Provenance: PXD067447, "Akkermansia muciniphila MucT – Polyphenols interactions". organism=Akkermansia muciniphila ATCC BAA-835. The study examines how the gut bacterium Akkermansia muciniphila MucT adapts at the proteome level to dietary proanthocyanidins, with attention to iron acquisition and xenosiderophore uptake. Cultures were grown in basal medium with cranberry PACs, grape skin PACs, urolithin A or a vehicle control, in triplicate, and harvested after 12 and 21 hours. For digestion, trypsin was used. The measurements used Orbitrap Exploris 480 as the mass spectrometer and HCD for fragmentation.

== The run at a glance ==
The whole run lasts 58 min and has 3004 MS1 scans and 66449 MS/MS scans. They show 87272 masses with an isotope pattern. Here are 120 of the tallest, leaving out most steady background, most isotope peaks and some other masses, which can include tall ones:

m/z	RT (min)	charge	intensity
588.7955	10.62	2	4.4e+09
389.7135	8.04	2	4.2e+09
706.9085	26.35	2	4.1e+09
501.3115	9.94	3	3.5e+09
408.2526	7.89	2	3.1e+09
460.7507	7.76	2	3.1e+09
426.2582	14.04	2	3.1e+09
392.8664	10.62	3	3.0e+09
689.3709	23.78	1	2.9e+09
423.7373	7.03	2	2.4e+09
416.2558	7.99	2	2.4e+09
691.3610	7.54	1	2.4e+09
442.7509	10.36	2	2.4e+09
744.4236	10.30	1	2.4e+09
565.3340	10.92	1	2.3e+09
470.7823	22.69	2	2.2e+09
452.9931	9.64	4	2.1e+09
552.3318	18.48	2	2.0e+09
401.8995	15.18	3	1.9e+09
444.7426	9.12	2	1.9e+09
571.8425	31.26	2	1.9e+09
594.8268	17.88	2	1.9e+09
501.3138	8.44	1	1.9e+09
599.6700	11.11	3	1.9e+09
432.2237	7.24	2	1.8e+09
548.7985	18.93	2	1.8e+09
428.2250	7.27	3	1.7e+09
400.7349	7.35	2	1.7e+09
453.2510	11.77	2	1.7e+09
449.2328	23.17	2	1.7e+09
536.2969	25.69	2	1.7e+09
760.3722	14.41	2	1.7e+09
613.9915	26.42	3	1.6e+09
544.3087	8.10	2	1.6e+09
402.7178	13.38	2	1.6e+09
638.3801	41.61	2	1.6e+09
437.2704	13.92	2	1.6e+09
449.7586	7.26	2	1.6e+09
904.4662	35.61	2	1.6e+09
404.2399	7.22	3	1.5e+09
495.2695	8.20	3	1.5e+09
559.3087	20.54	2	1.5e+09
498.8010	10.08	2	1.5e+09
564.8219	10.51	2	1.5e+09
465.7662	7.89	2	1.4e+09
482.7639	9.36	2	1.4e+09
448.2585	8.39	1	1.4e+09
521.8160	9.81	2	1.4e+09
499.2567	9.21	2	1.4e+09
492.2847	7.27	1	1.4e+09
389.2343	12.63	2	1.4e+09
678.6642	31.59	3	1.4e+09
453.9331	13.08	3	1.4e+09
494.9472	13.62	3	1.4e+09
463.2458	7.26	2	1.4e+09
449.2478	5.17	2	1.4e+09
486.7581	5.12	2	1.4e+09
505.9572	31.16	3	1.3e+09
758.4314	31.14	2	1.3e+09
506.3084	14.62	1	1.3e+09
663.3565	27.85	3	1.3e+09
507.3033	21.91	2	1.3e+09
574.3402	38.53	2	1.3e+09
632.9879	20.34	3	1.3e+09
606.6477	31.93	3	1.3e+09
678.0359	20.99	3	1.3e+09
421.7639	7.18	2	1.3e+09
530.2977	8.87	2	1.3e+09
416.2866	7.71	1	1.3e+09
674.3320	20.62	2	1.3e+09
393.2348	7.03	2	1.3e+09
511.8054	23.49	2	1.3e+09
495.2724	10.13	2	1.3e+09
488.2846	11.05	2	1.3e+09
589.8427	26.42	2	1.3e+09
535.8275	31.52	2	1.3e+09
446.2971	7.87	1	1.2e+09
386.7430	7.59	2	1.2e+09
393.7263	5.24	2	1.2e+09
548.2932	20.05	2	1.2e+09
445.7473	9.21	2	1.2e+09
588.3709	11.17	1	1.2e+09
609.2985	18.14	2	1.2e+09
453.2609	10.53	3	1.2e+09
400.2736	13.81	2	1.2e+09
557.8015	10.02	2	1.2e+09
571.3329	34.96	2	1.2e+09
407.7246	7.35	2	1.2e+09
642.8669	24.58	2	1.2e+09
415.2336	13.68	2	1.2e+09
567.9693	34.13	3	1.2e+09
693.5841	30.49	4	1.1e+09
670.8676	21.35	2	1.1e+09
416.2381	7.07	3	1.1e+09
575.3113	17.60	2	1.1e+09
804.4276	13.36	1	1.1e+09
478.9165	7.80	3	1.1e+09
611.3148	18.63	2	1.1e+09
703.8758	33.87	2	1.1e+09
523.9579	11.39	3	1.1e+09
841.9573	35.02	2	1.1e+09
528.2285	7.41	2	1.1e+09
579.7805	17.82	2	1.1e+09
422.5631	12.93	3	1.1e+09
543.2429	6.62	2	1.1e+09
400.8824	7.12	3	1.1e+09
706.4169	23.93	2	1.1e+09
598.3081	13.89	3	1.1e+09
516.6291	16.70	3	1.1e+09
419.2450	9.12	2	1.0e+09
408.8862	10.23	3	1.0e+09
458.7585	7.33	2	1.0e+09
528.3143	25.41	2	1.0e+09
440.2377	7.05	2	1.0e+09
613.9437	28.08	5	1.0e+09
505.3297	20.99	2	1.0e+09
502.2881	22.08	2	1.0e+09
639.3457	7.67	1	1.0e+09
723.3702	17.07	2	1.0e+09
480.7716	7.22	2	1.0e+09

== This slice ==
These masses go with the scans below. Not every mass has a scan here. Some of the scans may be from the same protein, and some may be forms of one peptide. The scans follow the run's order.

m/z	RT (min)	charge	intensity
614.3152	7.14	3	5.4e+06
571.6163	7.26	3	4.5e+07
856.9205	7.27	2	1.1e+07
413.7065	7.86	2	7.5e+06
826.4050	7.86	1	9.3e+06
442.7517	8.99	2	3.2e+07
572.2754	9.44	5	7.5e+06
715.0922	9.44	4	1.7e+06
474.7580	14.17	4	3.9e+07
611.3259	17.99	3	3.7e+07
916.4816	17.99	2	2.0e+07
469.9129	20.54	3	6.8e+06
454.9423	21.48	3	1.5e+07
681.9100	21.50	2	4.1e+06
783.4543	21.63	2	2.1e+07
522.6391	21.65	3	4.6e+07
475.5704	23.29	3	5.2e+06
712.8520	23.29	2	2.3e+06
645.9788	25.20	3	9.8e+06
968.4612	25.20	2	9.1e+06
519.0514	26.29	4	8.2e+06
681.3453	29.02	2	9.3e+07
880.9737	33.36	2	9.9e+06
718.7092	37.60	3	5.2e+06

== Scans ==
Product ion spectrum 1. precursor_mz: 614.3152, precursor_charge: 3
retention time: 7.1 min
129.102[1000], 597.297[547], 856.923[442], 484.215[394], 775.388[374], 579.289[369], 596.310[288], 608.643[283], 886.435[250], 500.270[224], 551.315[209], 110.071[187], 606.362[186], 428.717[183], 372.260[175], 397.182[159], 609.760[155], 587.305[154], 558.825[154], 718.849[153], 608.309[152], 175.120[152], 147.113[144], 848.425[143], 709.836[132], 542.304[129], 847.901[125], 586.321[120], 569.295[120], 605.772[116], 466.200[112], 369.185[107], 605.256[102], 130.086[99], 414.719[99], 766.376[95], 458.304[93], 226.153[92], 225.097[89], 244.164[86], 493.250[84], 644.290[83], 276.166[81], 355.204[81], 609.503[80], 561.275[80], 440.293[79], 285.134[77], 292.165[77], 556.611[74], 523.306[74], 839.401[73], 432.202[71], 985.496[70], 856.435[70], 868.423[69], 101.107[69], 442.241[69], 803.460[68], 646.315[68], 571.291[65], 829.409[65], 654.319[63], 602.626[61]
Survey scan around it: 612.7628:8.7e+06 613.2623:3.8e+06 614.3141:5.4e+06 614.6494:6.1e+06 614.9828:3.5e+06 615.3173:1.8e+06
Candidate: KYIEQGHVGGKGSESHK
Confidence: 99%
Protein: Putative K(+)-stimulated pyrophosphate-energized sodium pump (hppA, B2ULG2)
Peak annotations:
101.107 a1
110.071 imm H
129.102 y1-H2O
130.086 y1-NH3
147.113 y1
285.134 y5-H2O²⁺
292.165 b2
428.717 b7²⁺
493.250 y10²⁺
608.309 precursor-H2O³⁺
608.643 precursor-NH3³⁺
644.290 y6
654.319 y13²⁺
709.836 y14-H2O²⁺
718.849 y14²⁺
766.376 y15-H2O²⁺
775.388 y15²⁺
829.409 y8
839.401 b7-NH3
847.901 b16²⁺
848.425 y16-NH3²⁺
856.435 b7
856.923 y16²⁺
868.423 y9-H2O
886.435 y9
985.496 y10

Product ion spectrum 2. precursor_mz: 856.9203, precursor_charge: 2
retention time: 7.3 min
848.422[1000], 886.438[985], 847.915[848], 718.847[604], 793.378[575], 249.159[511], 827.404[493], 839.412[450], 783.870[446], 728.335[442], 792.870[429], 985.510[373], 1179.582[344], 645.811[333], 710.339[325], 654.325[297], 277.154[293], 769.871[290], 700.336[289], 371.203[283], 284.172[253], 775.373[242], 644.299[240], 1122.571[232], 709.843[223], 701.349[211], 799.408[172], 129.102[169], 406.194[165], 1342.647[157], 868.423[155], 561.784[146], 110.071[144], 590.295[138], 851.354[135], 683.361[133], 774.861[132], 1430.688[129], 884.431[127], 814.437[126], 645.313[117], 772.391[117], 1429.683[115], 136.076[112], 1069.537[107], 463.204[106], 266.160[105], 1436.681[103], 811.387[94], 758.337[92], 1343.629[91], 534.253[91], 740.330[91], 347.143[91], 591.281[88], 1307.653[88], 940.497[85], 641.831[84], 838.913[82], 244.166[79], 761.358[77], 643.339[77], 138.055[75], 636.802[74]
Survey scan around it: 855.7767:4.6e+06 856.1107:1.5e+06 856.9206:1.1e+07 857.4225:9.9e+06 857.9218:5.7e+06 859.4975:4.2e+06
Against scan 1, this peptide measures about 128.10 Da lighter. The peaks in common include that scan's y6, y9, y10, y13²⁺ and y14²⁺. Shifted by that mass, divided by the ion's charge: scan 1's b7 to 728.335 (b6 here), b16²⁺ to 783.870 (b15²⁺ here).
Candidate: YIEQGHVGGKGSESHK
Confidence: 99%
Protein: Putative K(+)-stimulated pyrophosphate-energized sodium pump (hppA, B2ULG2)
Peak annotations:
110.071 imm H
129.102 y1-H2O
136.076 imm Y
249.159 a2
266.160 y2-H2O
277.154 b2
284.172 y2
371.203 y3
406.194 b3
534.253 b4
561.784 y11²⁺
590.295 y12²⁺
591.281 b5
644.299 y6
645.313 y13-H2O²⁺
645.811 y13-NH3²⁺
654.325 y13²⁺
700.336 a6
709.843 y14-H2O²⁺
710.339 b6-H2O
718.847 y14²⁺
728.335 b6
772.391 y7
774.861 b15-H2O²⁺
783.870 b15²⁺
799.408 a7
827.404 b7
847.915 precursor-H2O²⁺
848.422 precursor-NH3²⁺
868.423 y9-H2O
884.431 b8
886.438 y9
985.510 y10
1069.537 b10
1122.571 y11
1179.582 y12
1307.653 y13
1342.647 b13
1429.683 b14
1430.688 b14 iso1
1436.681 y14

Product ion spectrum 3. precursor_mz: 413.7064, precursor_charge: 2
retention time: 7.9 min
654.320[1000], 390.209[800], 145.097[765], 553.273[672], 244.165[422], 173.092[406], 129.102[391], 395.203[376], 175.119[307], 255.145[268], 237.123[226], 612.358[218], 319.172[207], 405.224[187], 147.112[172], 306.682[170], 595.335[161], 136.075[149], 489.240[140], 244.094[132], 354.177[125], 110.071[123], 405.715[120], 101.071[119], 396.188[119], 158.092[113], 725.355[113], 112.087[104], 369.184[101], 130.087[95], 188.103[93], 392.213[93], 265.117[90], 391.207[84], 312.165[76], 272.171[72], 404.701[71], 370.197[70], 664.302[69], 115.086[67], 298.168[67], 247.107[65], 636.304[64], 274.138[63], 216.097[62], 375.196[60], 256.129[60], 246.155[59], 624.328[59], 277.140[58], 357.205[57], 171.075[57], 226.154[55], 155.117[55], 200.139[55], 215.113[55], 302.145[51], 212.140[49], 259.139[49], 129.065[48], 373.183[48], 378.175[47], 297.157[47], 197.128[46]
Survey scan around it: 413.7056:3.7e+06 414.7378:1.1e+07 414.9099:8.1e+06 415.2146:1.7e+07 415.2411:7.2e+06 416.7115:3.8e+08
Candidate: TATYASGR
Confidence: 99%
Protein: Putative K(+)-stimulated pyrophosphate-energized sodium pump (hppA, B2ULG2)
Peak annotations:
112.087 imm R-NH3
136.075 imm Y
145.097 a2
158.092 y1-NH3
173.092 b2
175.119 y1
215.113 y2-NH3
216.097 internal ASG
237.123 internal TY-CO
247.107 internal TY-H2O
256.129 b3-H2O
265.117 internal TY
274.138 b3
277.140 y5²⁺
302.145 y3-NH3
319.172 y3
354.177 y7-H2O²⁺
373.183 y4-NH3
390.209 y4
404.701 precursor-H2O²⁺
553.273 y5
636.304 y6-H2O
654.320 y6
725.355 y7

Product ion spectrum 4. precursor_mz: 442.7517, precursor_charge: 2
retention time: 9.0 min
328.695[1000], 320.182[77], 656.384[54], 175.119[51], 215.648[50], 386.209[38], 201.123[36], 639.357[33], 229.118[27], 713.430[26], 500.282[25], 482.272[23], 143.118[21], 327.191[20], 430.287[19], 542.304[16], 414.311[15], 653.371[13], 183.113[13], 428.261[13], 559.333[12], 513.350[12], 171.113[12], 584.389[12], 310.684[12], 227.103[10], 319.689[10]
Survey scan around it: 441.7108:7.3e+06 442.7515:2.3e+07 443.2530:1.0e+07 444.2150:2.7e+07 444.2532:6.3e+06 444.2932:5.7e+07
Candidate: LDPEVRR
Confidence: 99%
Protein: Putative K(+)-stimulated pyrophosphate-energized sodium pump (hppA, B2ULG2)
Peak annotations:
175.119 y1
201.123 a2
227.103 internal PE
229.118 b2
319.689 y5-H2O²⁺
320.182 y5-NH3²⁺
328.695 y5²⁺
386.209 y6²⁺
430.287 y3
482.272 internal PEVR
542.304 y4-NH3
559.333 y4
639.357 y5-NH3
656.384 y5

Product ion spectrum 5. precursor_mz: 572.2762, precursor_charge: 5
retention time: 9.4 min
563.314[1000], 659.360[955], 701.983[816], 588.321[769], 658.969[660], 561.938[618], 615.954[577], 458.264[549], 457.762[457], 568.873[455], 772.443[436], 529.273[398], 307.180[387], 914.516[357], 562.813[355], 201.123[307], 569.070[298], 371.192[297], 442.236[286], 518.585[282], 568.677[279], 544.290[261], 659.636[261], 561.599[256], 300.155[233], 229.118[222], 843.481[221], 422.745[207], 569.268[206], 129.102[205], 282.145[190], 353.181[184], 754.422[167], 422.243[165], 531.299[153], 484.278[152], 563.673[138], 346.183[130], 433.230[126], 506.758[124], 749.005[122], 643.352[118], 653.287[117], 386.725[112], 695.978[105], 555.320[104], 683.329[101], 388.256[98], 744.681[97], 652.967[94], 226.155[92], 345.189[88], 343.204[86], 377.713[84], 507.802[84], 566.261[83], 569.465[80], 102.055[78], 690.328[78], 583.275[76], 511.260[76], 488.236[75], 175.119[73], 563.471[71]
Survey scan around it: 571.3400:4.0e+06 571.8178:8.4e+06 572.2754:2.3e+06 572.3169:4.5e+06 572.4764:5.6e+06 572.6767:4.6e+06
Candidate: TSRPSPKEEYEGNPEREEENRPAR
Confidence: 99%
Protein: peptidoglycan glycosyltransferase (Amuc_0177, B2ULX7)
Peak annotations:
102.055 imm E
175.119 y1
282.145 internal PSP
307.180 y5²⁺
345.189 b3
377.713 b7²⁺
433.230 b8-H2O²⁺
506.758 b9²⁺
511.260 b5-H2O
518.585 y13³⁺
529.273 b5
561.599 y14³⁺
568.677 precursor-H2O⁵⁺
568.873 precursor-NH3⁵⁺
569.070 precursor-NH3⁵⁺ iso1
569.268 precursor-NH3⁵⁺ iso2
569.465 precursor-NH3⁵⁺ iso3
615.954 y15³⁺
658.969 y16³⁺
683.329 y11-NH3²⁺
701.983 y17³⁺
744.681 y18³⁺
749.005 b19³⁺
754.422 b7
Looks chimeric with: EVAALAGGKGGGR, 2+, precursor 571.82. Ions: b2 229.118, b3 300.155, y4 346.183, b4 371.192, b5 484.278, y6 531.299, y7 588.321, y8 659.360, y9 772.443, y10 843.481, y11 914.516

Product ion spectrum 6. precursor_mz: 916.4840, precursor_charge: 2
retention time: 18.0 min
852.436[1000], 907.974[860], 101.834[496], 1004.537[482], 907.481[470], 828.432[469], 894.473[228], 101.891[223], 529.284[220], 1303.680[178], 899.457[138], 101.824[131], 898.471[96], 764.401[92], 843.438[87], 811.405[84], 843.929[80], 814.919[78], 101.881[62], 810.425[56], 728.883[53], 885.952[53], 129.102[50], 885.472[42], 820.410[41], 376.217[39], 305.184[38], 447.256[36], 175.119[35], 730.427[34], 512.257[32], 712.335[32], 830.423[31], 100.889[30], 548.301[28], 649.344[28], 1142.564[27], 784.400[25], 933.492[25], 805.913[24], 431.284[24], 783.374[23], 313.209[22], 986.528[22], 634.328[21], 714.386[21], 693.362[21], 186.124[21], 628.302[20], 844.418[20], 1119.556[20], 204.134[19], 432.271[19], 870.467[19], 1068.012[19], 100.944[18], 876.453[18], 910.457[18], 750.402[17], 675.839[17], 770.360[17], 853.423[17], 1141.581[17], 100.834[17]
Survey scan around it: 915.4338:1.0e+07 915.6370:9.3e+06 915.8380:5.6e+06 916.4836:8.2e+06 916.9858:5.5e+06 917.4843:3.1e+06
Candidate: RRTDALDALGNTTAATGK
Confidence: 99%
Protein: Putative K(+)-stimulated pyrophosphate-energized sodium pump (hppA, B2ULG2)
Peak annotations:
129.102 y1-H2O
186.124 y2-H2O
204.134 y2
305.184 y3
313.209 b2
376.217 y4
447.256 y5
512.257 b4-NH3
529.284 b4
548.301 y6
634.328 b12-NH3²⁺
649.344 y7
693.362 b13²⁺
728.883 b14²⁺
764.401 b15²⁺
805.913 b16-H2O²⁺
810.425 b7-H2O
811.405 b7-NH3
814.919 b16²⁺
820.410 y9
828.432 b7
843.438 b17²⁺
899.457 b8
907.481 precursor-H2O²⁺
907.974 precursor-NH3²⁺
933.492 y10
986.528 y11-H2O
1004.537 y11
1119.556 y12
1303.680 y14

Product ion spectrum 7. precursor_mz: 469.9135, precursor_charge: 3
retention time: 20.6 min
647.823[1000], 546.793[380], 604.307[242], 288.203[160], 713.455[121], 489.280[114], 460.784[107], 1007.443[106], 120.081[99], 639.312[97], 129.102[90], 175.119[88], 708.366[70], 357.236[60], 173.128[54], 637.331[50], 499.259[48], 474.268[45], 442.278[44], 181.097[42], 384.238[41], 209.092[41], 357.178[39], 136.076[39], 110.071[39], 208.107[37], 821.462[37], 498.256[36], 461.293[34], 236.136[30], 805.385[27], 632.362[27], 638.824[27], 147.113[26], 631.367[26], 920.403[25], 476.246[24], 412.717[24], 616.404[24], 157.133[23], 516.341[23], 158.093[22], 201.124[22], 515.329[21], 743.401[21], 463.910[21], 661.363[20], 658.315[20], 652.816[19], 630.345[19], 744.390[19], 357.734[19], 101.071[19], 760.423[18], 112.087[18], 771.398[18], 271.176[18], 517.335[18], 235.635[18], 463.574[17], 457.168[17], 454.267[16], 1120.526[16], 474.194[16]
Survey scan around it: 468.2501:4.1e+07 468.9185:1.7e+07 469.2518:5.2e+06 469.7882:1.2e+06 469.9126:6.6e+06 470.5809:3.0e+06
Candidate: ISDDRIAYGEIR
Confidence: 99%
Protein: peptidoglycan glycosyltransferase (Amuc_0177, B2ULX7)
Peak annotations:
112.087 imm R-NH3
136.076 imm Y
158.093 y1-NH3
173.128 a2
175.119 y1
201.124 b2
271.176 y2-NH3
288.203 y2
463.910 precursor-H2O³⁺
474.194 internal SDDR
474.268 y4
489.280 y8²⁺
546.793 y9²⁺
604.307 y10²⁺
637.331 y5
638.824 y11-H2O²⁺
639.312 y11-NH3²⁺
647.823 y11²⁺
708.366 y6
743.401 a7
771.398 b7
1120.526 b10

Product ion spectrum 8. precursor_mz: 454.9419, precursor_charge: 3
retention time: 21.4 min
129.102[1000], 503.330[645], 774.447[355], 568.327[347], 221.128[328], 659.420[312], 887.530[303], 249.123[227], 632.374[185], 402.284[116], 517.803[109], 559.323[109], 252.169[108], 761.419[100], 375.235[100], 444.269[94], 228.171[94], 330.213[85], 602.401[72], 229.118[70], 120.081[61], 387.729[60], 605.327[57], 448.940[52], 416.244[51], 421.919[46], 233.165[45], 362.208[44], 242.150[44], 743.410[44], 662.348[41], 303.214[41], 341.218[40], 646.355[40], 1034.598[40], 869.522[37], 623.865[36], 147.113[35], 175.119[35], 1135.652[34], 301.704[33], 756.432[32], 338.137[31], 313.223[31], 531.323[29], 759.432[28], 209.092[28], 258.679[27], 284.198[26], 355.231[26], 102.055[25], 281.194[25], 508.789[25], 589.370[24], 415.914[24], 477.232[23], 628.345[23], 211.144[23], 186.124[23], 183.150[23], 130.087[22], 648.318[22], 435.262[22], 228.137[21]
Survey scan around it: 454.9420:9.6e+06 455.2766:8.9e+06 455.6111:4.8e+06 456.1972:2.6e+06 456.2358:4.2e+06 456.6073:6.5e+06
Candidate: VKTFLDGVTVRK
Confidence: 99%
Protein: Leucine--tRNA ligase (leuS, B2UM29)
Peak annotations:
120.081 imm F
129.102 y1-H2O
130.087 y1-NH3
147.113 y1
211.144 b2-NH3
221.128 internal TF-CO
228.171 b2
229.118 internal LD
249.123 internal TF
252.169 y4²⁺
301.704 y5²⁺
303.214 y2
330.213 y6²⁺
362.208 internal TFL
387.729 y7²⁺
402.284 y3
421.919 y11³⁺
435.262 y8-H2O²⁺
444.269 y8²⁺
448.940 precursor-H2O³⁺
477.232 internal TFLD
503.330 y4
517.803 y9²⁺
559.323 y10-H2O²⁺
568.327 y10²⁺
589.370 b5
602.401 y5
623.865 y11-NH3²⁺
632.374 y11²⁺
659.420 y6
743.410 b7-H2O
756.432 y7-H2O
761.419 b7
774.447 y7
869.522 y8-H2O
887.530 y8
1034.598 y9
1135.652 y10

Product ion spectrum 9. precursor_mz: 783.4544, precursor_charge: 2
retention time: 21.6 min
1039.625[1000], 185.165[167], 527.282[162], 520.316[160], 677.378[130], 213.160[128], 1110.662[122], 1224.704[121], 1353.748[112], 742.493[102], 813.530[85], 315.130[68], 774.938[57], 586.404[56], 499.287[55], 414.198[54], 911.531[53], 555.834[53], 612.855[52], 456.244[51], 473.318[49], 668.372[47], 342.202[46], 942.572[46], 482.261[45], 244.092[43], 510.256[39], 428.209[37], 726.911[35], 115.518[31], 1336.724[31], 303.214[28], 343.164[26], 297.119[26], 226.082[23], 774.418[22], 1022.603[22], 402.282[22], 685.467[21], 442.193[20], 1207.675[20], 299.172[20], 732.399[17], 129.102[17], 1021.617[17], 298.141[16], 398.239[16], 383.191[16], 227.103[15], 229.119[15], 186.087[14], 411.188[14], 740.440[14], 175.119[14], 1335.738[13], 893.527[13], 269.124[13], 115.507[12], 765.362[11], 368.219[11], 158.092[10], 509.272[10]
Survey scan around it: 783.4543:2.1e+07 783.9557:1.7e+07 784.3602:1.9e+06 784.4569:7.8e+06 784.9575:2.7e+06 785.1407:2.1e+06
Candidate: LVENAPEAGVLAVRK
Confidence: 99%
Protein: Leucine--tRNA ligase (leuS, B2UM29)
Peak annotations:
129.102 y1-H2O
158.092 internal NA-CO
185.165 a2
186.087 internal NA
213.160 b2
226.082 internal EN-H2O
227.103 internal PE
229.119 internal VE
244.092 internal EN
297.119 internal ENA-H2O
298.141 internal APE
303.214 y2
315.130 internal ENA
342.202 b3
402.282 y3
414.198 internal VENA
456.244 b4
473.318 y4
499.287 a5
509.272 b5-H2O
510.256 b5-NH3
520.316 y10²⁺
527.282 b5
555.834 y11²⁺
586.404 y5
612.855 y12²⁺
668.372 y13-H2O²⁺
677.378 y13²⁺
685.467 y6
726.911 y14²⁺
742.493 y7
774.938 precursor-NH3²⁺
813.530 y8
942.572 y9
1021.617 y10-H2O
1022.603 y10-NH3
1039.625 y10
1110.662 y11
1207.675 y12-NH3
1224.704 y12
1335.738 y13-H2O
1336.724 y13-NH3
1353.748 y13

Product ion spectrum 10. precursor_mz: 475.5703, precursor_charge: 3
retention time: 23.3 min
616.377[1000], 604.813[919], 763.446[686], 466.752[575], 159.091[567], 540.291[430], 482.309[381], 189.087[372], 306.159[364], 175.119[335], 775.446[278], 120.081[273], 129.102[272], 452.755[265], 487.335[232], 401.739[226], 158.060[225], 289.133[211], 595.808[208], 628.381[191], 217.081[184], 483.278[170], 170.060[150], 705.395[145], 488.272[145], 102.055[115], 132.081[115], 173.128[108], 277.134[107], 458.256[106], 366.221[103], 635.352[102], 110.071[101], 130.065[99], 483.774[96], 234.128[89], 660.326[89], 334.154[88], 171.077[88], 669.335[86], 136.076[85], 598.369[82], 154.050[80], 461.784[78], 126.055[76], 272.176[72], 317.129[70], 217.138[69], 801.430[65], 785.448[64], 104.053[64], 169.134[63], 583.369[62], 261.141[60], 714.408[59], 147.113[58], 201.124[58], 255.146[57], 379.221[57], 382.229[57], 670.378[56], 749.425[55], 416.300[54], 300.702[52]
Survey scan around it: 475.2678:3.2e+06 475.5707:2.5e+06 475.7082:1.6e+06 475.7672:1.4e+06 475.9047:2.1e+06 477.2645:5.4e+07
Candidate: SEENYAMGLVRR
Confidence: 99%
Protein: peptidoglycan glycosyltransferase (Amuc_0177, B2ULX7)
Peak annotations:
102.055 imm E
104.053 imm M
136.076 imm Y
175.119 y1
189.087 a2
217.081 b2
300.702 y5²⁺
366.221 y6²⁺
401.739 y7²⁺
540.291 y9²⁺
583.369 y5-NH3
595.808 y10-H2O²⁺
604.813 y10²⁺
660.326 y11-H2O²⁺
669.335 y11²⁺
714.408 y6-NH3
785.448 y7-NH3

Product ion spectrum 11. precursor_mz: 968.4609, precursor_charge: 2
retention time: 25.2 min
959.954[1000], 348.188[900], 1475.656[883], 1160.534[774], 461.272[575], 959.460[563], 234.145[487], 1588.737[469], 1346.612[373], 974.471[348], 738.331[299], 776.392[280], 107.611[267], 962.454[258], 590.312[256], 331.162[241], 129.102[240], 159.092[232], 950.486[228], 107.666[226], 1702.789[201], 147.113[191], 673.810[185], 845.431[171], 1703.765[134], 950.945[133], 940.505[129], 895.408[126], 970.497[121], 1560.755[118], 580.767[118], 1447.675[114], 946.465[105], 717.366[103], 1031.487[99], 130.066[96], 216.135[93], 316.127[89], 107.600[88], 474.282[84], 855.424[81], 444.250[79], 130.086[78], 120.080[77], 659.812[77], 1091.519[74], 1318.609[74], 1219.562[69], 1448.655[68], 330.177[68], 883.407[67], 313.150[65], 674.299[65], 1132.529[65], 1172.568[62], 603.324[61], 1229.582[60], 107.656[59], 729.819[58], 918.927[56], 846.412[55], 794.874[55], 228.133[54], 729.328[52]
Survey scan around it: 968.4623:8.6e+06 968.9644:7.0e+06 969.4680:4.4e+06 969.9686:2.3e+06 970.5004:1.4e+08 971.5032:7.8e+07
Candidate: VAFRENQEGEWEINSK
Confidence: 99%
Protein: Leucine--tRNA ligase (leuS, B2UM29)
Peak annotations:
120.080 imm F
129.102 y1-H2O
130.086 y1-NH3
147.113 y1
159.092 imm W
216.135 y2-H2O
228.133 internal IN
234.145 y2
316.127 internal EW
330.177 y3-H2O
331.162 y3-NH3
348.188 y3
444.250 y4-NH3
461.272 y4
474.282 b4
580.767 b10²⁺
590.312 y5
603.324 b5
673.810 b11²⁺
717.366 b6
729.328 b12-H2O²⁺
729.819 b12-NH3²⁺
738.331 b12²⁺
776.392 y6
794.874 b13²⁺
845.431 b7
883.407 y14²⁺
895.408 b15²⁺
918.927 y15²⁺
959.460 precursor-H2O²⁺
959.954 precursor-NH3²⁺
962.454 y8
974.471 b8
1031.487 b9
1160.534 b10
1219.562 y10
1318.609 a11
1346.612 b11
1475.656 b12
1588.737 b13
1702.789 b14

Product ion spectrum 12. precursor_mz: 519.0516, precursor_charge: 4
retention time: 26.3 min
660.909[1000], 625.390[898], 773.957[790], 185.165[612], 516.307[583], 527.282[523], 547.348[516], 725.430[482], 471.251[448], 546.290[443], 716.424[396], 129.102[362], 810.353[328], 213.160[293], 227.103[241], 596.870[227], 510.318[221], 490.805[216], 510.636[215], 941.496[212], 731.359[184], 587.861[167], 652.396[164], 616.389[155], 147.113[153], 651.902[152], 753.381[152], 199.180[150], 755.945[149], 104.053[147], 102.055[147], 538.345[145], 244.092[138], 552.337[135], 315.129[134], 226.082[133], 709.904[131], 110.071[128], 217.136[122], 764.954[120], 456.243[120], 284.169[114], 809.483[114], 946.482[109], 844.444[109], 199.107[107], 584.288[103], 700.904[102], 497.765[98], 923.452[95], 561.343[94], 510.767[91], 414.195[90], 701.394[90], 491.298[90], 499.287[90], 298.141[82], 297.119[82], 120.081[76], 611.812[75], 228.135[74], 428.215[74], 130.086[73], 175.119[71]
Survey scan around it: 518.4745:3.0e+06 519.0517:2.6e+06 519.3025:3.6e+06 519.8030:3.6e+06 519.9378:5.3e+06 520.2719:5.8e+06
Against scan 9, the neutral mass is about 507.28 Da heavier. The peaks in common include scan 9's b2, b4 and b5. Moved by the same mass, divided by the ion's charge: scan 9's y10²⁺ to 773.957 (y14²⁺ here).
Candidate: LVENAPEAGVLAVRKELHK
Confidence: 99%
Protein: Leucine--tRNA ligase (leuS, B2UM29)
Peak annotations:
102.055 imm E
110.071 imm H
129.102 y1-H2O
130.086 y1-NH3
147.113 y1
185.165 a2
199.107 internal PE-CO
213.160 b2
226.082 internal EN-H2O
227.103 internal PE
228.135 internal AGV
244.092 internal EN
284.169 y2
297.119 internal ENA-H2O
298.141 internal APE
315.129 internal ENA
414.195 internal VENA
456.243 b4
490.805 y8²⁺
499.287 a5
516.307 y14³⁺
527.282 b5
538.345 y9-H2O²⁺
547.348 y9²⁺
616.389 y11-H2O²⁺
625.390 y11²⁺
651.902 y12-H2O²⁺
652.396 y12-NH3²⁺
660.909 y12²⁺
701.394 b14-H2O²⁺
716.424 y13-H2O²⁺
725.430 y13²⁺
753.381 b7
764.954 y14-H2O²⁺
773.957 y14²⁺

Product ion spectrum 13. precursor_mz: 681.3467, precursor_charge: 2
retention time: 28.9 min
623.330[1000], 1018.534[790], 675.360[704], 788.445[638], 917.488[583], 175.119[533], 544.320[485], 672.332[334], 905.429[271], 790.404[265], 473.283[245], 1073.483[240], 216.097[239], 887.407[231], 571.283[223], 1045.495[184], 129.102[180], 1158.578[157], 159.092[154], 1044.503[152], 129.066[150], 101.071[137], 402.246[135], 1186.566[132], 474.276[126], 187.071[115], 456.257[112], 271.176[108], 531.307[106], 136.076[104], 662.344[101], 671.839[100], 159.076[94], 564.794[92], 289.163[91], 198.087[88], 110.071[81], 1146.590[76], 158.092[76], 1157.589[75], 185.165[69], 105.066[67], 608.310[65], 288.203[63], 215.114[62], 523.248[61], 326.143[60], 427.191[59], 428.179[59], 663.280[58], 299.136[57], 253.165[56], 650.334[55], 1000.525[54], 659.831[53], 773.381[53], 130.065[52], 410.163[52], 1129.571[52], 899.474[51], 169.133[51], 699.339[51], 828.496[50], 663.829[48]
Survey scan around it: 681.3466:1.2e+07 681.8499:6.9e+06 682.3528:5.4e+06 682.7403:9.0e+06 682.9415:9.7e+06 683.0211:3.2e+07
Candidate: GASQTELMAALNR
Confidence: 99%
Protein: Putative K(+)-stimulated pyrophosphate-energized sodium pump (hppA, B2ULG2)
Peak annotations:
101.071 a2
129.066 b2
158.092 y1-NH3
159.076 internal AS
175.119 y1
198.087 b3-H2O
216.097 b3
289.163 y2
326.143 b4-H2O
402.246 y3
427.191 b5-H2O
428.179 b5-NH3
456.257 y4-NH3
473.283 y4
544.320 y5
564.794 y10-H2O²⁺
608.310 y11-H2O²⁺
675.360 y6
788.445 y7
899.474 y8-H2O
917.488 y8
1000.525 y9-H2O
1018.534 y9
1129.571 y10-NH3
1146.590 y10
Looks chimeric with: DALRDQMGWIR, 2+, precursor 680.84. Ions: b2 187.071, y2 288.203, y4 531.307, b5 571.283, y5 662.344, b6 699.339, y6 790.404, b8 887.407, y7 905.429, b9 1073.483, b10 1186.566

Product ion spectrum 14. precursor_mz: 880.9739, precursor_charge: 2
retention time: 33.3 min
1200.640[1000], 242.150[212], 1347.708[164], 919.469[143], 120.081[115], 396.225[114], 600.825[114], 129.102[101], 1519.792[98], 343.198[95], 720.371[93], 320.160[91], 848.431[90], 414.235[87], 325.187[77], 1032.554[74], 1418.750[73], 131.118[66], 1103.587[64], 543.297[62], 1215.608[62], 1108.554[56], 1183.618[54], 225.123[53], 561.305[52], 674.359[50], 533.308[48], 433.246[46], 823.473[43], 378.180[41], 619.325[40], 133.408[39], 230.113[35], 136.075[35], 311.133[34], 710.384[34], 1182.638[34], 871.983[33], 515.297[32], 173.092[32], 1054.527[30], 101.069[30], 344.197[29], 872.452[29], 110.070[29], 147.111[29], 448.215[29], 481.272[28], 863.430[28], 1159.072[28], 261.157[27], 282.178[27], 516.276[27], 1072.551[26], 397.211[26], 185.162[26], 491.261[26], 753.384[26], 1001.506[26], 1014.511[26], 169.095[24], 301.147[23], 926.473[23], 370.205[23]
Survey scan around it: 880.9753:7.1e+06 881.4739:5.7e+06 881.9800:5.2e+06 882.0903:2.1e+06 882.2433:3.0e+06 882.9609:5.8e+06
Candidate: LQTAFPALAQTQLCQK
Confidence: 99%
Protein: Leucine--tRNA ligase (leuS, B2UM29)
Peak annotations:
101.069 imm Q
120.081 imm F
129.102 y1-H2O
147.111 y1
169.095 internal PA
173.092 internal TA
225.123 b2-NH3
230.113 internal QT
242.150 b2
320.160 internal TAF
325.187 b3-H2O
343.198 b3
378.180 y3
396.225 b4-H2O
397.211 b4-NH3
414.235 b4
491.261 y4
533.308 a5
543.297 b5-H2O
561.305 b5
600.825 y11²⁺
619.325 y5
674.359 y12²⁺
720.371 y6
848.431 y7
872.452 precursor-NH3²⁺
919.469 y8
1032.554 y9
1103.587 y10
1182.638 y11-H2O
1183.618 y11-NH3
1200.640 y11
1347.708 y12
1418.750 y13
1519.792 y14

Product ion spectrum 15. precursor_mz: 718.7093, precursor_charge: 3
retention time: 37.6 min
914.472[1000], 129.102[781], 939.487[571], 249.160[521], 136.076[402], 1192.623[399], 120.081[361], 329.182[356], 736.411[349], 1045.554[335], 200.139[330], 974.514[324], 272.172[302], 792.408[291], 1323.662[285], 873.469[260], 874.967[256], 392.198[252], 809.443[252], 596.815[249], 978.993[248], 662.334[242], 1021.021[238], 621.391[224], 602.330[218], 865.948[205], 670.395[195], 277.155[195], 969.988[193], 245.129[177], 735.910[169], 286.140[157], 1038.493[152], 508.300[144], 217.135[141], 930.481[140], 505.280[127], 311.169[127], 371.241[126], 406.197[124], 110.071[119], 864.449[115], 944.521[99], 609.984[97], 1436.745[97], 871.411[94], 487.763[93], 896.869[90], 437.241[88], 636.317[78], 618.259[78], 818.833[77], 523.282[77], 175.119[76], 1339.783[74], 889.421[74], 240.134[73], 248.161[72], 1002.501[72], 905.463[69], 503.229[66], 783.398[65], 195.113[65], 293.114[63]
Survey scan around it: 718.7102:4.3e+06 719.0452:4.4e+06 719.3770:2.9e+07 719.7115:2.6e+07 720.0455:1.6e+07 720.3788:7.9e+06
Candidate: LYEMFMGPLKDVKPWATK
Confidence: 99%
Protein: Leucine--tRNA ligase (leuS, B2UM29)
Peak annotations:
120.081 imm F
129.102 y1-H2O
136.076 imm Y
248.161 y2
249.160 a2
277.155 b2
406.197 b3
505.280 y4
602.330 y5
670.395 y12²⁺
735.910 y13²⁺
809.443 y14²⁺
874.967 y15²⁺
930.481 y16-H2O²⁺
939.487 y16²⁺
944.521 y8
1021.021 y17²⁺
1339.783 y12
Looks chimeric with: AKEPFFLMFATHDIHVPR, 3+, precursor 719.38. Ions: y1 175.119, b2 200.139, y2 272.172, b3 329.182, y3 371.241, y4 508.300, y6 736.411, y7 873.469, y8 974.514, y9 1045.554, y10 1192.623, y11 1323.662, y12 1436.745

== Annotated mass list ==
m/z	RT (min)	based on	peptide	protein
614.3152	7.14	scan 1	KYIEQGHVGGKGSESHK	hppA
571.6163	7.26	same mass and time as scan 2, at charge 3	YIEQGHVGGKGSESHK	hppA
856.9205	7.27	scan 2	YIEQGHVGGKGSESHK	hppA
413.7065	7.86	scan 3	TATYASGR	hppA
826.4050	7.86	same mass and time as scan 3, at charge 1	TATYASGR	hppA
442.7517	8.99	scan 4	LDPEVRR	hppA
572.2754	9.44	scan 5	TSRPSPKEEYEGNPEREEENRPAR	peptidoglycan glycosyltransferase (B2ULX7)
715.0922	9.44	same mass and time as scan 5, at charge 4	TSRPSPKEEYEGNPEREEENRPAR	peptidoglycan glycosyltransferase (B2ULX7)
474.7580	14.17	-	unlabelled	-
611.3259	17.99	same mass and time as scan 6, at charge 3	RRTDALDALGNTTAATGK	hppA
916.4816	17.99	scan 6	RRTDALDALGNTTAATGK	hppA
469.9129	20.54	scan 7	ISDDRIAYGEIR	peptidoglycan glycosyltransferase (B2ULX7)
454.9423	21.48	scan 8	VKTFLDGVTVRK	leuS
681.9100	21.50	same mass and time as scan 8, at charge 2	VKTFLDGVTVRK	leuS
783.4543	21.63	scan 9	LVENAPEAGVLAVRK	leuS
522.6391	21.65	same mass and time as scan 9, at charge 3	LVENAPEAGVLAVRK	leuS
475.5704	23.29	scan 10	SEENYAMGLVRR	peptidoglycan glycosyltransferase (B2ULX7)
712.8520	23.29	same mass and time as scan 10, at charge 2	SEENYAMGLVRR	peptidoglycan glycosyltransferase (B2ULX7)
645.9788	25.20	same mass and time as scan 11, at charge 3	VAFRENQEGEWEINSK	leuS
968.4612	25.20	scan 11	VAFRENQEGEWEINSK	leuS
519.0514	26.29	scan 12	LVENAPEAGVLAVRKELHK	leuS
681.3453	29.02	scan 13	GASQTELMAALNR	hppA
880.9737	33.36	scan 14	LQTAFPALAQTQLCQK	leuS
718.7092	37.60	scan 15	LYEMFMGPLKDVKPWATK	leuS

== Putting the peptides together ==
- Scans 1, 2, 3, 4, 6 and 13: 6 peptides of Putative K(+)-stimulated pyrophosphate-energized sodium pump (hppA, B2ULG2). These scans cover residues 107-114, 300-312, 467-490 and 682-698 of its 742 residues.
- Scans 5, 7 and 10: 3 peptides of peptidoglycan glycosyltransferase (Amuc_0177, B2ULX7). These scans cover residues 80-103, 394-405 and 566-577 of its 886 residues.
- Scans 8, 9, 11, 12, 14 and 15: 6 peptides of Leucine--tRNA ligase (leuS, B2UM29). These scans cover residues 640-657, 672-706, 767-782 and 832-843 of its 857 residues.